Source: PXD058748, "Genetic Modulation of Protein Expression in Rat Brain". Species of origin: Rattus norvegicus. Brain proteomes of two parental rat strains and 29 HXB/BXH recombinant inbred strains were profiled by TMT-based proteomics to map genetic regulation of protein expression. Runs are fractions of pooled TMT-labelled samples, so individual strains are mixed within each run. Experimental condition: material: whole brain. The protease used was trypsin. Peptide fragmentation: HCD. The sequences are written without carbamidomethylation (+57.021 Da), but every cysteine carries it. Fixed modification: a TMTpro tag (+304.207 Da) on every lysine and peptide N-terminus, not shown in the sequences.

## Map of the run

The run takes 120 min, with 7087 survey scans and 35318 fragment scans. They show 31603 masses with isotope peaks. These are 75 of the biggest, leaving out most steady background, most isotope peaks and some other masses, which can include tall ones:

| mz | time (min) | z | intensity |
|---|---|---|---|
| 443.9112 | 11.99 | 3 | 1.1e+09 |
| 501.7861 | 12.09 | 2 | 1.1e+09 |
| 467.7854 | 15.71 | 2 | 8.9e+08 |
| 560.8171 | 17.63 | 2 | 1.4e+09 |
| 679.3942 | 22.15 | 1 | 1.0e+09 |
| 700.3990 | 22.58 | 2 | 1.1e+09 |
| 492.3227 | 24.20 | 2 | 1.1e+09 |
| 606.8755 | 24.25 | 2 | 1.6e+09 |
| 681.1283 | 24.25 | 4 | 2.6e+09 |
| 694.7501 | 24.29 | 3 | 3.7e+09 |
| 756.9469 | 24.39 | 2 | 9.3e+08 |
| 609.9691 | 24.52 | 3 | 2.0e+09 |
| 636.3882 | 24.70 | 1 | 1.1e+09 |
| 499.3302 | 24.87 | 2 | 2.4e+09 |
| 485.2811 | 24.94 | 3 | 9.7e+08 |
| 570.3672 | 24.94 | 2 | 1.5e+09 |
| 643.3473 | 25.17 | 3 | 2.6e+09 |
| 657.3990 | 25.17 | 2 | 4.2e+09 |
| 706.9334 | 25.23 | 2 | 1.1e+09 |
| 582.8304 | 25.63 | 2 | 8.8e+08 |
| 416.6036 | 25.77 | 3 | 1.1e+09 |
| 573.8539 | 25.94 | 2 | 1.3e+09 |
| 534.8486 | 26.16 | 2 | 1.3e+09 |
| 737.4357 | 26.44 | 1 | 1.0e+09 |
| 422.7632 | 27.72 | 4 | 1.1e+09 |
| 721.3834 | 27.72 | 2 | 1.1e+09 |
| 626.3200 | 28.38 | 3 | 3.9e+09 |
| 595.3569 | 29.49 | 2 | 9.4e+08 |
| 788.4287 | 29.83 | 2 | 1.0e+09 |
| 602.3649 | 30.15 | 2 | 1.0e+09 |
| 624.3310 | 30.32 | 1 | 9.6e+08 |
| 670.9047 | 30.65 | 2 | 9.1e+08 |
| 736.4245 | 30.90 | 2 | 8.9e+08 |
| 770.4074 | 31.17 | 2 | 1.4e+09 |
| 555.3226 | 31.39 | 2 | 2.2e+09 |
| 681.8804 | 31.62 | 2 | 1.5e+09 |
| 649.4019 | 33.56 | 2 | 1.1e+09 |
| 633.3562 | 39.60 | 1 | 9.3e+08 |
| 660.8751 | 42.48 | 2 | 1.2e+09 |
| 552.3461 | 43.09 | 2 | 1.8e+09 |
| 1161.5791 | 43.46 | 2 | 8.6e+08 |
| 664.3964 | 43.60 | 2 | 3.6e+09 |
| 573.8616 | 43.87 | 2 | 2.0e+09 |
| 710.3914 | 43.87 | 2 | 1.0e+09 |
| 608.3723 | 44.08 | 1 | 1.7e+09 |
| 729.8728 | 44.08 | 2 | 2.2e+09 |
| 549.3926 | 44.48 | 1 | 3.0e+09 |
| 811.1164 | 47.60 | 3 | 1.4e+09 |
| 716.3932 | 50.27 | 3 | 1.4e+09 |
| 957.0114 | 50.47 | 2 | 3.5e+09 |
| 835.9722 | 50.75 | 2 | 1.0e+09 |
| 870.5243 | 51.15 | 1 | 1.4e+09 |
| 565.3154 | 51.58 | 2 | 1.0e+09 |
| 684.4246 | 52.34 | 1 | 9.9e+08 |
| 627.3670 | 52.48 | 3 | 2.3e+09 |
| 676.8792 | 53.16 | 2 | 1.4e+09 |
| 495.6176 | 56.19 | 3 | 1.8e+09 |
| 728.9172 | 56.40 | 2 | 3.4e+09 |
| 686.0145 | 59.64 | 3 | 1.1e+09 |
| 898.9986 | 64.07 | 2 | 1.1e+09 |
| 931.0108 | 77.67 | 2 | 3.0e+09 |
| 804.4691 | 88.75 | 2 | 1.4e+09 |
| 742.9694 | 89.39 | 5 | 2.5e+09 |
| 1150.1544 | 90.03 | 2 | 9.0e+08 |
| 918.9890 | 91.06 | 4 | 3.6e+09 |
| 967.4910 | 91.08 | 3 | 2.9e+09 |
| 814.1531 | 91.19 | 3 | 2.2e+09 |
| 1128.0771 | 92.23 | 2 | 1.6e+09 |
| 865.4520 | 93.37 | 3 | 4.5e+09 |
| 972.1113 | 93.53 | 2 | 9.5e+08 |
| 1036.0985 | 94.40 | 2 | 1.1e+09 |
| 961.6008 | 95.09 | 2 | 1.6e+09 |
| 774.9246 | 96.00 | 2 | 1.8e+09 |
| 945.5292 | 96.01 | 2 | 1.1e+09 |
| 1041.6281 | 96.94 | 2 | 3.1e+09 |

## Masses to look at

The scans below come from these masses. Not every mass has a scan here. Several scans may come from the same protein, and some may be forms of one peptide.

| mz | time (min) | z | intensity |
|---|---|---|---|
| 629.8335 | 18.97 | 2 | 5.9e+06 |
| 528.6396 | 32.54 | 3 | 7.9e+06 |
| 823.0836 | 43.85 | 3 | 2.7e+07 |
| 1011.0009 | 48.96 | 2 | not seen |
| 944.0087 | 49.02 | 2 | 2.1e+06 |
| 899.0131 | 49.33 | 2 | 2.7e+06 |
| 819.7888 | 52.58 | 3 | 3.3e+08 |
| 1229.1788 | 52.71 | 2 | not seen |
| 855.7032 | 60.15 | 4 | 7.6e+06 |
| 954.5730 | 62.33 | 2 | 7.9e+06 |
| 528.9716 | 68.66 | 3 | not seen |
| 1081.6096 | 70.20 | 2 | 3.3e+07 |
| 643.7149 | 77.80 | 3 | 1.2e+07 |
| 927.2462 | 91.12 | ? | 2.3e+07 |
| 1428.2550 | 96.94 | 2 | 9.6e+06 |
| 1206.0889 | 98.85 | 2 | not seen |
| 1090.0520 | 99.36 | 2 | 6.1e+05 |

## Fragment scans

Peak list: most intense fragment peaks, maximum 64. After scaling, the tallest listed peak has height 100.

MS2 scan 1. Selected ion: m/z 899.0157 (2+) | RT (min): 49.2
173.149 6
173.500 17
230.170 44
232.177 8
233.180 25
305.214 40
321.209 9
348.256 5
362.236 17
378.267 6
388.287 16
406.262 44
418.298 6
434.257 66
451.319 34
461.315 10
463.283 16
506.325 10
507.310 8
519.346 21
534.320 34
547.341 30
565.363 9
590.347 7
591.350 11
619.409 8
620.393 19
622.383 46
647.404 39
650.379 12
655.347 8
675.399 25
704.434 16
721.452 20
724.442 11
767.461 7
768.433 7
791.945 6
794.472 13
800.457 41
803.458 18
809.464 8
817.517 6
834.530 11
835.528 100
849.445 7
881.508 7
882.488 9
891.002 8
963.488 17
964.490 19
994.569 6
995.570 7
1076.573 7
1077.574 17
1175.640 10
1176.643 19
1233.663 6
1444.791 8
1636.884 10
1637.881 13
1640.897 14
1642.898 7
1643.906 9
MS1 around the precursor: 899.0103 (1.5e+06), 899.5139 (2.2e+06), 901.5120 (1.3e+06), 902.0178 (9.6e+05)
Candidate peptides:
1. EIQQCLVGNK, 0.99
From: Sorting nexin 25 (Snx25, A0A8I5ZS17)
Ions assigned: y1+ 451.319 | y2+ 565.363 | y3+ 622.383 | y4+ 721.452 | y5+ 834.530 | y6+ 994.569 | b1+ 434.257 | b2+ 547.341 | b3+ 675.399 | b4+ 803.458 | b5+ 963.488 | b6+ 1076.573 | b7+ 1175.640 | y5-NH3+ 817.517 | y8-NH3+ 1233.663 | a1+ 406.262 | a2+ 519.346 | a3+ 647.404 | tag ion 305.214 | b5+ isotope 964.490 | y6+ isotope 995.570

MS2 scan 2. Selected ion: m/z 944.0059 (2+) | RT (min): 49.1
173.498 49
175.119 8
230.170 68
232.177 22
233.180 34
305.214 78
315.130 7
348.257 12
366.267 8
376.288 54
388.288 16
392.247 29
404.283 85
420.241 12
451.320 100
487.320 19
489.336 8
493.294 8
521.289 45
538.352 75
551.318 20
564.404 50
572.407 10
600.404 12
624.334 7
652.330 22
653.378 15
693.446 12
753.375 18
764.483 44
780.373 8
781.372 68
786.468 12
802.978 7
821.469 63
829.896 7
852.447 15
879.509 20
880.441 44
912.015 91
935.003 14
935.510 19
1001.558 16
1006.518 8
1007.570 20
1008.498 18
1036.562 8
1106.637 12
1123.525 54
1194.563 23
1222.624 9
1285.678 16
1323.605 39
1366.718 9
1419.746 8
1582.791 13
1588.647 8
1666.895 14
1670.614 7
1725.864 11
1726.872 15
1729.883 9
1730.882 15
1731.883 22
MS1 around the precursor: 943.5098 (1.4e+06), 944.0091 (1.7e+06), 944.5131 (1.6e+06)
Candidate peptides:
1. SEMEVQDAELK, 0.99
From: Proliferation-associated protein 2G4 (Pa2g4, Q6AYD3)
Ions assigned: y1+ 451.320 | y2+ 564.404 | y3+ 693.446 | y4+ 764.483 | y5+ 879.509 | y6+ 1007.570 | y7+ 1106.637 | y9+ 1366.718 | b1+ 392.247 | b2+ 521.289 | b3+ 652.330 | b4+ 781.372 | b5+ 880.441 | b6+ 1008.498 | b7+ 1123.525 | b8+ 1194.563 | b9+ 1323.605 | a2+ 493.294 | a3+ 624.334 | a4+ 753.375 | a5+ 852.447 | p-H2O++ 935.003 | internal-QDA 315.130 | tag ion 305.214 | p-H2O++ isotope 935.510

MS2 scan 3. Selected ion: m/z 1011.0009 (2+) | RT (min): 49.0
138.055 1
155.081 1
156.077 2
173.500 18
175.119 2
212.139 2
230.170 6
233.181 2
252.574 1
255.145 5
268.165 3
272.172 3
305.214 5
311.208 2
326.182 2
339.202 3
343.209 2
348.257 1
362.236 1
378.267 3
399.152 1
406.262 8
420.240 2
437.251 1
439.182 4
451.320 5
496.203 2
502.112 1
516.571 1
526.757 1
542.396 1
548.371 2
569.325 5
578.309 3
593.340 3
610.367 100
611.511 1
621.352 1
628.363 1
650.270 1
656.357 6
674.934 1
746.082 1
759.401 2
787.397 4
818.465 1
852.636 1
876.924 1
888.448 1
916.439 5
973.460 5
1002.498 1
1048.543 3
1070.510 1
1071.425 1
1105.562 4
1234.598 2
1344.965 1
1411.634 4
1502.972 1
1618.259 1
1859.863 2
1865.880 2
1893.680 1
Candidate peptides:
1. TYSMEGPPEDPGIAPR, 0.99
From: Kinesin-like protein (Kifc2, A0A0G2K857)
Ions assigned: y1+ 175.119 | y2+ 272.172 | y3+ 343.209 | y6+ 610.367 | y10+ 1048.543 | y11+ 1105.562 | y12+ 1234.598 | b1+ 406.262 | b2+ 569.325 | b3+ 656.357 | b4+ 787.397 | b5+ 916.439 | b6+ 973.460 | b7+ 1070.510 | b10+ 1411.634 | y2-NH3+ 255.145 | y3-NH3+ 326.182 | y6-NH3+ 593.340 | a1+ 378.267 | a3+ 628.363 | a4+ 759.401 | a5+ 888.448 | internal-GP 155.081 | internal-PGI 268.165 | internal-PGIA 339.202 | internal-EDPG 399.152 | internal-PPED 439.182 | internal-PEDPG 496.203 | tag ion 305.214

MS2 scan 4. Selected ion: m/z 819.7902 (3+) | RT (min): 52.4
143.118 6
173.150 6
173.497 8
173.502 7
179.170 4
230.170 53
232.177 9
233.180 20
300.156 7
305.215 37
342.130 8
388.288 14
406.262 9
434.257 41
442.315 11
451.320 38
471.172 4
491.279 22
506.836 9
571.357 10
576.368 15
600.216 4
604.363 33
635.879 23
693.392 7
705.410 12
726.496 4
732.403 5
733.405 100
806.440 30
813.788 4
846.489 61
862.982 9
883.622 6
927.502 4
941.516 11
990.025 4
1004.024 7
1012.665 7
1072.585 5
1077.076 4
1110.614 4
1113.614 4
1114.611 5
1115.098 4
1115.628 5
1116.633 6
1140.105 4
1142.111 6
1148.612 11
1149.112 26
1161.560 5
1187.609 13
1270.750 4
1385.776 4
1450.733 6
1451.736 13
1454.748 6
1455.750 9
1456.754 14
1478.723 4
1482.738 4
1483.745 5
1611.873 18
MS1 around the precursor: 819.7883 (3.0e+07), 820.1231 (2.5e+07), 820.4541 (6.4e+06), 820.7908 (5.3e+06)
Candidate peptides:
1. EGLELPEDEEEKK, 0.99
From: Heat shock protein HSP 90-alpha (Hsp90aa1, P82995) (or a close relative)
Ions assigned: y1+ 451.320 | y2+ 883.622 | y2++ 442.315 | y3+ 1012.665 | y3++ 506.836 | y4++ 571.357 | y5+ 1270.750 | y5++ 635.879 | y6+ 1385.776 | y6++ 693.392 | y8+ 1611.873 | y8++ 806.440 | y9++ 862.982 | y10++ 927.502 | b1+ 434.257 | b2+ 491.279 | b3+ 604.363 | b4+ 733.405 | b5+ 846.489 | b7+ 1072.585 | b8+ 1187.609 | b12++ 1004.024 | a1+ 406.262 | a3+ 576.368 | a4+ 705.410 | p-H2O+++ 813.788 | internal-GLE 300.156 | internal-PED 342.130 | internal-PEDE 471.172 | internal-PEDEE 600.216 | tag ion 305.215

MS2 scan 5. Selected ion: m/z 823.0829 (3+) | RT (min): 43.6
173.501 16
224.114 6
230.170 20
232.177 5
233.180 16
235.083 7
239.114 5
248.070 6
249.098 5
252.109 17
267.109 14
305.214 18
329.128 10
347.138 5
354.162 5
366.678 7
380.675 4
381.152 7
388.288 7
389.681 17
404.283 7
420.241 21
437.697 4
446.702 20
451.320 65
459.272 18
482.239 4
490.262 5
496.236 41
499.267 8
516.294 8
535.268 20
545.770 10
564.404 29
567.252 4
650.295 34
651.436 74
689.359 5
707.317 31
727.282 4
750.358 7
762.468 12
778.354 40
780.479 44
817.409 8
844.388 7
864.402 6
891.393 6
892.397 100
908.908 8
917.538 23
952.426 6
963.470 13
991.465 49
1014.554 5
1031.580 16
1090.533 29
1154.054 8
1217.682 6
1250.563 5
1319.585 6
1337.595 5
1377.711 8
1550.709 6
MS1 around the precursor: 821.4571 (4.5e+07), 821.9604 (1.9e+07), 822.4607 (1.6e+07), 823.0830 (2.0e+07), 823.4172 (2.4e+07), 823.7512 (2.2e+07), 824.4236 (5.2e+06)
Candidate peptides:
1. DDDGANVVCSVNHESLK, 0.99
From: Cell adhesion molecule 3 (Cadm3, Q1WIM3)
Ions assigned: y1+ 451.320 | y2+ 564.404 | y3+ 651.436 | y4+ 780.479 | y5+ 917.538 | y5++ 459.272 | y6+ 1031.580 | y6++ 516.294 | y8+ 1217.682 | y9+ 1377.711 | y9++ 689.359 | b1+ 420.241 | b2+ 535.268 | b3+ 650.295 | b4+ 707.317 | b5+ 778.354 | b6+ 892.397 | b7+ 991.465 | b8+ 1090.533 | b9+ 1250.563 | b10+ 1337.595 | b12+ 1550.709 | b13++ 844.388 | b14++ 908.908 | b15++ 952.426 | y4-H2O+ 762.468 | y6-NH3+ 1014.554 | b10-H2O+ 1319.585 | a5+ 750.358 | a6+ 864.402 | a7+ 963.470 | p-NH3+++ 817.409 | internal-NH-CO 224.114 | internal-HE-CO 239.114 | internal-CS 248.070 | internal-HE-H2O 249.098 | internal-NH 252.109 | internal-HE 267.109 | internal-VCS-H2O 329.128 | internal-VCS 347.138 | internal-NHE 381.152 | tag ion 305.214

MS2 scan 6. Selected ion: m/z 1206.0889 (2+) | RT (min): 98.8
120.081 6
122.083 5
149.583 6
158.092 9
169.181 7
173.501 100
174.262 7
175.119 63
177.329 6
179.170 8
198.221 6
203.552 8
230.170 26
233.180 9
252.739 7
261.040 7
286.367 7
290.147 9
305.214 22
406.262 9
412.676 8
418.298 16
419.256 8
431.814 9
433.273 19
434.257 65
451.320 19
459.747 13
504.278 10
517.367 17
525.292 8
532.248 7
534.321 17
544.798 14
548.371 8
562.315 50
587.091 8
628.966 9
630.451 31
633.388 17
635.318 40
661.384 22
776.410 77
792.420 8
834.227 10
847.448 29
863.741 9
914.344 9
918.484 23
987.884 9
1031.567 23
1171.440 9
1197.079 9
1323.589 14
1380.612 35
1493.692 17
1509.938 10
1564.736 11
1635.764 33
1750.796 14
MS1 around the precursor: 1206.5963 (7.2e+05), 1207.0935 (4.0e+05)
Candidate peptides:
1. EQVDAALGAEEMVEMLTDR, 0.99
From: Dynactin subunit 1 (Dctn1, P28023)
Ions assigned: y1+ 175.119 | y2+ 290.147 | y4+ 504.278 | y5+ 635.318 | y11+ 1323.589 | y12+ 1380.612 | y13+ 1493.692 | y14+ 1564.736 | y15+ 1635.764 | y16+ 1750.796 | b1+ 434.257 | b2+ 562.315 | b3+ 661.384 | b4+ 776.410 | b5+ 847.448 | b6+ 918.484 | b7+ 1031.567 | y1-NH3+ 158.092 | a1+ 406.262 | a2+ 534.321 | a3+ 633.388 | p-H2O++ 1197.079 | tag ion 305.214

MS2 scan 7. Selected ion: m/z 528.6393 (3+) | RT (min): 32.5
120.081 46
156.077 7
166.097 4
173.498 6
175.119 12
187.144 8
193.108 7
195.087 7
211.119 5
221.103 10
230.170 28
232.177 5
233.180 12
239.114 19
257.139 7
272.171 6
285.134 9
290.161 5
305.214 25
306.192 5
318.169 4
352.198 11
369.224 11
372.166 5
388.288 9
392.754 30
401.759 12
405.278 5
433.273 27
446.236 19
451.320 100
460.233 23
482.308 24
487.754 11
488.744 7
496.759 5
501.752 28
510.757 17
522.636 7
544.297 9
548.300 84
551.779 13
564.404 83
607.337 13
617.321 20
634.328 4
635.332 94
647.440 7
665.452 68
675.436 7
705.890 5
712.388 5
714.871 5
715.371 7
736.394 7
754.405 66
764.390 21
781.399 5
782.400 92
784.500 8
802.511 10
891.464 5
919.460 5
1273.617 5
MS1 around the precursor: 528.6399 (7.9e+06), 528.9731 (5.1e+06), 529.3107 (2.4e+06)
Candidate peptides:
1. QDSFHTLK, 0.99
From: Ras-related protein Rab-31 (Rab31, Q6GQP4)
Ions assigned: y1+ 451.320 | y2+ 564.404 | y3+ 665.452 | y4+ 802.511 | y4++ 401.759 | b1+ 433.273 | b2+ 548.300 | b3+ 635.332 | b4+ 782.400 | b5+ 919.460 | b5++ 460.233 | b6++ 510.757 | y3-H2O+ 647.440 | y4-H2O+ 784.500 | y4-H2O++ 392.754 | b3-H2O+ 617.321 | b4-H2O+ 764.390 | b6-H2O++ 501.752 | a1+ 405.278 | a3+ 607.337 | a4+ 754.405 | a5+ 891.464 | p-H2O+++ 522.636 | internal-HT-CO 211.119 | internal-HT-H2O 221.103 | internal-HT 239.114 | internal-FH-CO 257.139 | internal-FH 285.134 | internal-HTL 352.198 | internal-SFH 372.166 | F immonium 120.081 | tag ion 305.214

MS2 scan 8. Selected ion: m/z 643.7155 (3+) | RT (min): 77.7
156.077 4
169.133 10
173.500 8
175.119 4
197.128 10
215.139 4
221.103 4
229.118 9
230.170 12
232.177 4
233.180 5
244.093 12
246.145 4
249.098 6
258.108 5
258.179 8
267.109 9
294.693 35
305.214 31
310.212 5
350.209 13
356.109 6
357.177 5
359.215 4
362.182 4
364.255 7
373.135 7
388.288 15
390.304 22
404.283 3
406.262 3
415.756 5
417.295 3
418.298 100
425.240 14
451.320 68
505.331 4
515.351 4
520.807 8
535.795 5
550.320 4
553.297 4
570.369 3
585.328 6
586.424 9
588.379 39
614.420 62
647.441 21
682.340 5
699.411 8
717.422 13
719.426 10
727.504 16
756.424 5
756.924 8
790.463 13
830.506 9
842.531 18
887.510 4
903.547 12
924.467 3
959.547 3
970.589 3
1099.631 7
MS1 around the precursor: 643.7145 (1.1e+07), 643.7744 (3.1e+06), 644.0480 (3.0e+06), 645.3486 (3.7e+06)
Candidate peptides:
1. LPVLDQELEHK, 0.99
From: TP53-binding protein 1 (Tp53bp1, F1M842)
Ions assigned: y1+ 451.320 | y2+ 588.379 | y2++ 294.693 | y3+ 717.422 | y3++ 359.215 | y4+ 830.506 | y4++ 415.756 | y5+ 959.547 | y10++ 756.424 | b1+ 418.298 | b2+ 515.351 | b3+ 614.420 | b4+ 727.504 | b5+ 842.531 | b6+ 970.589 | b7+ 1099.631 | y2-H2O+ 570.369 | y3-H2O+ 699.411 | y3-H2O++ 350.209 | y6-NH3++ 535.795 | a1+ 390.304 | a3+ 586.424 | internal-PV-CO 169.133 | internal-PV 197.128 | internal-LD 229.118 | internal-DQ 244.093 | internal-EH-H2O 249.098 | internal-QE 258.108 | internal-EH 267.109 | internal-PVL 310.212 | internal-LDQ 357.177 | internal-DQE 373.135 | internal-PVLD 425.240 | internal-PVLDQ 553.297 | internal-PVLDQE 682.340 | tag ion 305.214 | y10++ isotope 756.924

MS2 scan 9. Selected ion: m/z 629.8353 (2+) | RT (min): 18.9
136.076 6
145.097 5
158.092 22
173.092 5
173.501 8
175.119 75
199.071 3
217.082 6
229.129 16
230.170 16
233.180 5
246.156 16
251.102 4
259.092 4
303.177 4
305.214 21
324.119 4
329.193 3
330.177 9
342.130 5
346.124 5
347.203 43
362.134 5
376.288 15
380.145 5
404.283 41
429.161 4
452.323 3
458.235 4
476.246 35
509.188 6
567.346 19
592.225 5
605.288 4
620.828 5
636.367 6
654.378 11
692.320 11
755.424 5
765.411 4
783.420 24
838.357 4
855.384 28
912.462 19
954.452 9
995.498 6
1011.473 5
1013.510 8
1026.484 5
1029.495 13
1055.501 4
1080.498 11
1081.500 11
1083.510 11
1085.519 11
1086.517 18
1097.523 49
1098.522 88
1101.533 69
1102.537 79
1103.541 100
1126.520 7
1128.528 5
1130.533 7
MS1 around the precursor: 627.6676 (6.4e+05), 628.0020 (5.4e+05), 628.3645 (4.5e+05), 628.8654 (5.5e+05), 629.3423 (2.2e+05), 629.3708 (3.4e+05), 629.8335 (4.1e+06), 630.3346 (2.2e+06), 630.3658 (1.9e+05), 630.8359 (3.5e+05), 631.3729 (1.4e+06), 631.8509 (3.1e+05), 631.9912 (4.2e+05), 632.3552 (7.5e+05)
Candidate peptides:
1. VYSEETAR, 0.99
From: NAC alpha domain containing (Nacad, A0ABK0L8A8)
Ions assigned: y1+ 175.119 | y2+ 246.156 | y3+ 347.203 | y4+ 476.246 | y5+ 605.288 | y6+ 692.320 | y7+ 855.384 | b1+ 404.283 | b2+ 567.346 | b3+ 654.378 | b4+ 783.420 | b5+ 912.462 | b6+ 1013.510 | y1-NH3+ 158.092 | y2-NH3+ 229.129 | y3-H2O+ 329.193 | y3-NH3+ 330.177 | y4-H2O+ 458.235 | y7-NH3+ 838.357 | b3-H2O+ 636.367 | b4-H2O+ 765.411 | b6-H2O+ 995.498 | a1+ 376.288 | a4+ 755.424 | p-H2O++ 620.828 | internal-TA-CO 145.097 | internal-TA 173.092 | internal-SE-H2O 199.071 | internal-SE 217.082 | internal-YS 251.102 | internal-EE 259.092 | internal-SEE 346.124 | internal-YSE-H2O 362.134 | internal-YSE 380.145 | internal-YSEE 509.188 | Y immonium 136.076 | tag ion 305.214

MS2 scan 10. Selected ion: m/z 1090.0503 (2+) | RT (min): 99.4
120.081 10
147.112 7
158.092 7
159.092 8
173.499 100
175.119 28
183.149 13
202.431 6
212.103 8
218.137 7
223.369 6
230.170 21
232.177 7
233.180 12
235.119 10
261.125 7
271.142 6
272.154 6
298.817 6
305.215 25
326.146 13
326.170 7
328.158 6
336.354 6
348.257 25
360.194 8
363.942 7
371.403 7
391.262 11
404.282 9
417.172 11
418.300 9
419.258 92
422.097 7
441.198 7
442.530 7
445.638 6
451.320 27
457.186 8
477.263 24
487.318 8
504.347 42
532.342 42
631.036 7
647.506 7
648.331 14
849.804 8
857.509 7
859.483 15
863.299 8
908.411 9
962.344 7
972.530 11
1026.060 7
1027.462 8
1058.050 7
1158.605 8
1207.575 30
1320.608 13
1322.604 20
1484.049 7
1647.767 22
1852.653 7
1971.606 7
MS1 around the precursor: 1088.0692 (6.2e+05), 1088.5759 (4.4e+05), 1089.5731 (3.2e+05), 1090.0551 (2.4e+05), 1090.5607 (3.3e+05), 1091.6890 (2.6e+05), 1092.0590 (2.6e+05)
Candidate peptides:
1. NIPIDDWIMETISGDR, 0.99
From: Netrin receptor DCC (Dcc, Q63155)
Ions assigned: y1+ 175.119 | y6+ 648.331 | y8+ 908.411 | y10+ 1207.575 | y11+ 1322.604 | y14+ 1647.767 | b1+ 419.258 | b2+ 532.342 | b5+ 857.509 | b6+ 972.530 | b7+ 1158.605 | y1-NH3+ 158.092 | y4-NH3+ 417.172 | a1+ 391.262 | a2+ 504.347 | internal-PID 326.170 | internal-PIDD 441.198 | W immonium 159.092 | tag ion 305.215

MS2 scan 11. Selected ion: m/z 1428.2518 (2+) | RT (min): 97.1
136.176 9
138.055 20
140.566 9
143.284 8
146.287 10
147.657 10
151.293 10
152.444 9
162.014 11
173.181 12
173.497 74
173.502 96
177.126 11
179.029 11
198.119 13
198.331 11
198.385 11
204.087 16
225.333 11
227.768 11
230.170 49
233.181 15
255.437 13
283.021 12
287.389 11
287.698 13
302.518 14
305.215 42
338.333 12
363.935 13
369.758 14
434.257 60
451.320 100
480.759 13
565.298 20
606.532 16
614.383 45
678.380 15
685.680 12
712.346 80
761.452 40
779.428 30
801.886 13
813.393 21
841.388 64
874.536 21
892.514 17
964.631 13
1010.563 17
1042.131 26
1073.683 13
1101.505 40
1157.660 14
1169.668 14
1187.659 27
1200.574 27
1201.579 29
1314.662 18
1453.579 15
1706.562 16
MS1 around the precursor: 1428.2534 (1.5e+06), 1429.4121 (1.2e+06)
Candidate peptides:
1. EYDEPYVLLQNPESLFYK, 0.99
From: ATP-binding cassette subfamily C member 4 (Abcc4, F1M3J4)
Ions assigned: y1+ 451.320 | y2+ 614.383 | y3+ 761.452 | y4+ 874.536 | y7+ 1187.659 | b1+ 434.257 | b3+ 712.346 | b4+ 841.388 | b6+ 1101.505 | b7+ 1200.574 | a4+ 813.393 | tag ion 305.215 | b7+ isotope 1201.579

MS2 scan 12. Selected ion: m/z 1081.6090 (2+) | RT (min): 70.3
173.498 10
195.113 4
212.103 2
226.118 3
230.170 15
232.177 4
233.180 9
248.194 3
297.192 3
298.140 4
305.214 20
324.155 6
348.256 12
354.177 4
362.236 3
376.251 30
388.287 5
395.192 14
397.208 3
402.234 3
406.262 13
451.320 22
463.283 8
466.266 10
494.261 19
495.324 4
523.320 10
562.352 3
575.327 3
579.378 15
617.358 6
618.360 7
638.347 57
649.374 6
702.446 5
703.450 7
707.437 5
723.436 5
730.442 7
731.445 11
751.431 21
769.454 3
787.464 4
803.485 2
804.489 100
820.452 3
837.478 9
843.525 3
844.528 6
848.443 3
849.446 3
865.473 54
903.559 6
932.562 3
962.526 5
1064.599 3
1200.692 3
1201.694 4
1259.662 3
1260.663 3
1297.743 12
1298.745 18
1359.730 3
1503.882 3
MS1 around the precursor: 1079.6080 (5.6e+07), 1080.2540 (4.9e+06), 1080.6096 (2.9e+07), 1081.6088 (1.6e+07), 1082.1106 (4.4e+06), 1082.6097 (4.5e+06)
Candidate peptides:
1. AFDLNPPEAVPQQK, 0.99
From: Phosphoglucomutase 2 (Pgm2, F7FLB2)
Ions assigned: y1+ 451.320 | y2+ 579.378 | y3+ 707.437 | y4+ 804.489 | y5+ 903.559 | y8+ 1200.692 | y9+ 1297.743 | y9++ 649.374 | y12++ 820.452 | b1+ 376.251 | b2+ 523.320 | b3+ 638.347 | b4+ 751.431 | b5+ 865.473 | b6+ 962.526 | b9+ 1259.662 | y2-NH3+ 562.352 | y4-NH3+ 787.464 | b5-NH3+ 848.443 | a1+ 348.256 | a2+ 495.324 | a4+ 723.436 | a5+ 837.478 | internal-PP 195.113 | internal-NP 212.103 | internal-PQ 226.118 | internal-PEA 298.140 | internal-PPE 324.155 | internal-PQQ 354.177 | internal-PPEA 395.192 | internal-PEAV 397.208 | internal-PPEAV 494.261 | tag ion 305.214 | b5-NH3+ isotope 849.446 | y8+ isotope 1201.694 | b9+ isotope 1260.663 | y9+ isotope 1298.745

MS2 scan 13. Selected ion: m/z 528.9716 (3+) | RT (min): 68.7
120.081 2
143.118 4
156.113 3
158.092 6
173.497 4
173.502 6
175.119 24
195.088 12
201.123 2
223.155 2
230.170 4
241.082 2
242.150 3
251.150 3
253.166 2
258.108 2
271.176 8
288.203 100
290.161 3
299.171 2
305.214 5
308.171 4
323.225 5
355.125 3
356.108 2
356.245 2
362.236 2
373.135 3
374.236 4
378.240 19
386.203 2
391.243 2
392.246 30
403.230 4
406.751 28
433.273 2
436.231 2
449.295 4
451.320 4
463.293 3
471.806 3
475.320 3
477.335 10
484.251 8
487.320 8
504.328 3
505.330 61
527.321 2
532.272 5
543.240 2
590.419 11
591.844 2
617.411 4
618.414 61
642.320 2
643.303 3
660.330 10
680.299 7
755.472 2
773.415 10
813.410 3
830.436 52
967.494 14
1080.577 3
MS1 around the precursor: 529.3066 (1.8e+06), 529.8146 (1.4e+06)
Candidate peptides:
1. SLLHGLQEDLR, 0.99
From: Cadherin-15 (Cdh15, Q75NI5)
Ions assigned: y1+ 175.119 | y2+ 288.203 | y3+ 403.230 | y4+ 532.272 | y5+ 660.330 | y6+ 773.415 | y7+ 830.436 | y8+ 967.494 | y8++ 484.251 | y9+ 1080.577 | b1+ 392.246 | b2+ 505.330 | b3+ 618.414 | b4+ 755.472 | b4++ 378.240 | b5++ 406.751 | b6++ 463.293 | b7++ 527.321 | b8++ 591.844 | y1-NH3+ 158.092 | y2-NH3+ 271.176 | y3-NH3+ 386.203 | y5-H2O+ 642.320 | y5-NH3+ 643.303 | y7-NH3+ 813.410 | b2-H2O+ 487.320 | a2+ 477.335 | a3+ 590.419 | internal-HG 195.088 | internal-LH-CO 223.155 | internal-LQ 242.150 | internal-LH 251.150 | internal-QE 258.108 | internal-GLQ 299.171 | internal-LHG 308.171 | internal-QED-H2O 355.125 | internal-QED 373.135 | internal-HGLQ 436.231 | tag ion 305.214

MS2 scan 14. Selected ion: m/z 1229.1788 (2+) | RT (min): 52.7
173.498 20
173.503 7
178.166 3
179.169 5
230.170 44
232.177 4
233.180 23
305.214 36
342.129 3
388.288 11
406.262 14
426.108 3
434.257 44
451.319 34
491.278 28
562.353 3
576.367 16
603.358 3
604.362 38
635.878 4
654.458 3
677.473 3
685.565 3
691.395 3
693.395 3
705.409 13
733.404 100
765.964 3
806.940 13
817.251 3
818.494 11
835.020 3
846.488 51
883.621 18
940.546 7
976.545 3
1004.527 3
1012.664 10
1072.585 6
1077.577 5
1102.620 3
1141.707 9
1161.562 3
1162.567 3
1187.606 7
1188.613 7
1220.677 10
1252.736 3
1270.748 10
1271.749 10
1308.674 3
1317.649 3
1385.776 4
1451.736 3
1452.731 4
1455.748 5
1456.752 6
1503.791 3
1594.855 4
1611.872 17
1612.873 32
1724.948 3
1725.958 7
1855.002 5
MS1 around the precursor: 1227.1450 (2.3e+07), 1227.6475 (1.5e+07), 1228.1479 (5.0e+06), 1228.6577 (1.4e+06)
Same neutral mass as scan 4, at another charge and at about the same time. Shared peaks include that scan's b8+, y1+, y2+, y3+, y5+, y6+, y6++ and y8+.
Candidate peptides:
1. EGLELPEDEEEKK, 0.99
From: Heat shock protein HSP 90-alpha (Hsp90aa1, P82995) (or a close relative)
Ions assigned: y1+ 451.319 | y2+ 883.621 | y3+ 1012.664 | y4+ 1141.707 | y5+ 1270.748 | y6+ 1385.776 | y6++ 693.395 | y8+ 1611.872 | y9+ 1724.948 | b1+ 434.257 | b2+ 491.278 | b3+ 604.362 | b4+ 733.404 | b5+ 846.488 | b7+ 1072.585 | b8+ 1187.606 | y5-H2O+ 1252.736 | y8-NH3+ 1594.855 | a1+ 406.262 | a3+ 576.367 | a4+ 705.409 | a5+ 818.494 | internal-PED 342.129 | internal-EK 562.353 | internal-EEK 691.395 | tag ion 305.214 | b8+ isotope 1188.613 | y5+ isotope 1271.749 | y8+ isotope 1612.873

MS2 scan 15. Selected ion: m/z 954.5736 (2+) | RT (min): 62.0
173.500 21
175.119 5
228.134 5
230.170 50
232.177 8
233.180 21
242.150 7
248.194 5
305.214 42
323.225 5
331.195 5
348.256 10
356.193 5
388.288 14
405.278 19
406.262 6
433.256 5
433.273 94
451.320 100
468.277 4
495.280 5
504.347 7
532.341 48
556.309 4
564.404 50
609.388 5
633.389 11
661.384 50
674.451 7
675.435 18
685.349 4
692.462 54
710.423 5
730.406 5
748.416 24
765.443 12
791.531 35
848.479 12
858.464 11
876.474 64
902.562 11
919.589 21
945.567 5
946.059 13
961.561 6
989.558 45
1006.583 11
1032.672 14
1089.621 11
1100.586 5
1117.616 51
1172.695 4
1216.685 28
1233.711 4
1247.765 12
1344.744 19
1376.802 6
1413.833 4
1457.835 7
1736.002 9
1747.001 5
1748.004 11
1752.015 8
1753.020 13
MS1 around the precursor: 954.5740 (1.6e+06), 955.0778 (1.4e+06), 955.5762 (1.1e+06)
Candidate peptides:
1. QVESQLQVQLK, 0.99
From: Ring finger protein 214 (Rnf214, D4A3V4)
Ions assigned: y1+ 451.320 | y2+ 564.404 | y3+ 692.462 | y4+ 791.531 | y5+ 919.589 | y6+ 1032.672 | y8+ 1247.765 | y9+ 1376.802 | b1+ 433.273 | b2+ 532.341 | b3+ 661.384 | b4+ 748.416 | b5+ 876.474 | b6+ 989.558 | b7+ 1117.616 | b8+ 1216.685 | b9+ 1344.744 | b10+ 1457.835 | y3-H2O+ 674.451 | y3-NH3+ 675.435 | y5-NH3+ 902.562 | b4-H2O+ 730.406 | b5-H2O+ 858.464 | b7-NH3+ 1100.586 | a1+ 405.278 | a2+ 504.347 | a3+ 633.389 | a5+ 848.479 | a6+ 961.561 | a7+ 1089.621 | p-H2O++ 945.567 | p-NH3++ 946.059 | internal-QV 228.134 | internal-QL 242.150 | internal-QVQ 356.193 | tag ion 305.214

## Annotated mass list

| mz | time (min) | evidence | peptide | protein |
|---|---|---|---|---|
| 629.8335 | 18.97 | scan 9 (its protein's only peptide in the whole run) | VYSEETAR | Nacad (rests on one peptide) |
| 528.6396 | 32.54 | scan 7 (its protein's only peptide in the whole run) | QDSFHTLK | Rab31 (rests on one peptide) |
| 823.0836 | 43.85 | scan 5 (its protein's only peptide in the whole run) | DDDGANVVCSVNHESLK | Cadm3 (rests on one peptide) |
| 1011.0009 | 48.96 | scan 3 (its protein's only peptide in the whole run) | TYSMEGPPEDPGIAPR | Kifc2 (rests on one peptide) |
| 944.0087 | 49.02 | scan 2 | SEMEVQDAELK | Pa2g4 |
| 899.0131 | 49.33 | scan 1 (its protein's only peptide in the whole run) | EIQQCLVGNK | Snx25 (rests on one peptide) |
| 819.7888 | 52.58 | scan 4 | EGLELPEDEEEKK | Hsp90aa1 (or a close relative) |
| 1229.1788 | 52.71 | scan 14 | EGLELPEDEEEKK | Hsp90aa1 (or a close relative) |
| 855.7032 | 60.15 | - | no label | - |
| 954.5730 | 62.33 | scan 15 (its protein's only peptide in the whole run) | QVESQLQVQLK | Rnf214 (rests on one peptide) |
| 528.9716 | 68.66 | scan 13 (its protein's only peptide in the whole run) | SLLHGLQEDLR | Cdh15 (rests on one peptide) |
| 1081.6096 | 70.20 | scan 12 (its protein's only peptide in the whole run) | AFDLNPPEAVPQQK | Pgm2 (rests on one peptide) |
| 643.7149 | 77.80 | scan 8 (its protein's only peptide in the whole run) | LPVLDQELEHK | Tp53bp1 (rests on one peptide) |
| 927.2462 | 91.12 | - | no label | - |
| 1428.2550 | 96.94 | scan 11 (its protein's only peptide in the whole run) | EYDEPYVLLQNPESLFYK | Abcc4 (rests on one peptide) |
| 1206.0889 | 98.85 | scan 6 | EQVDAALGAEEMVEMLTDR | Dctn1 |
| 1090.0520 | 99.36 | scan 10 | NIPIDDWIMETISGDR | Dcc |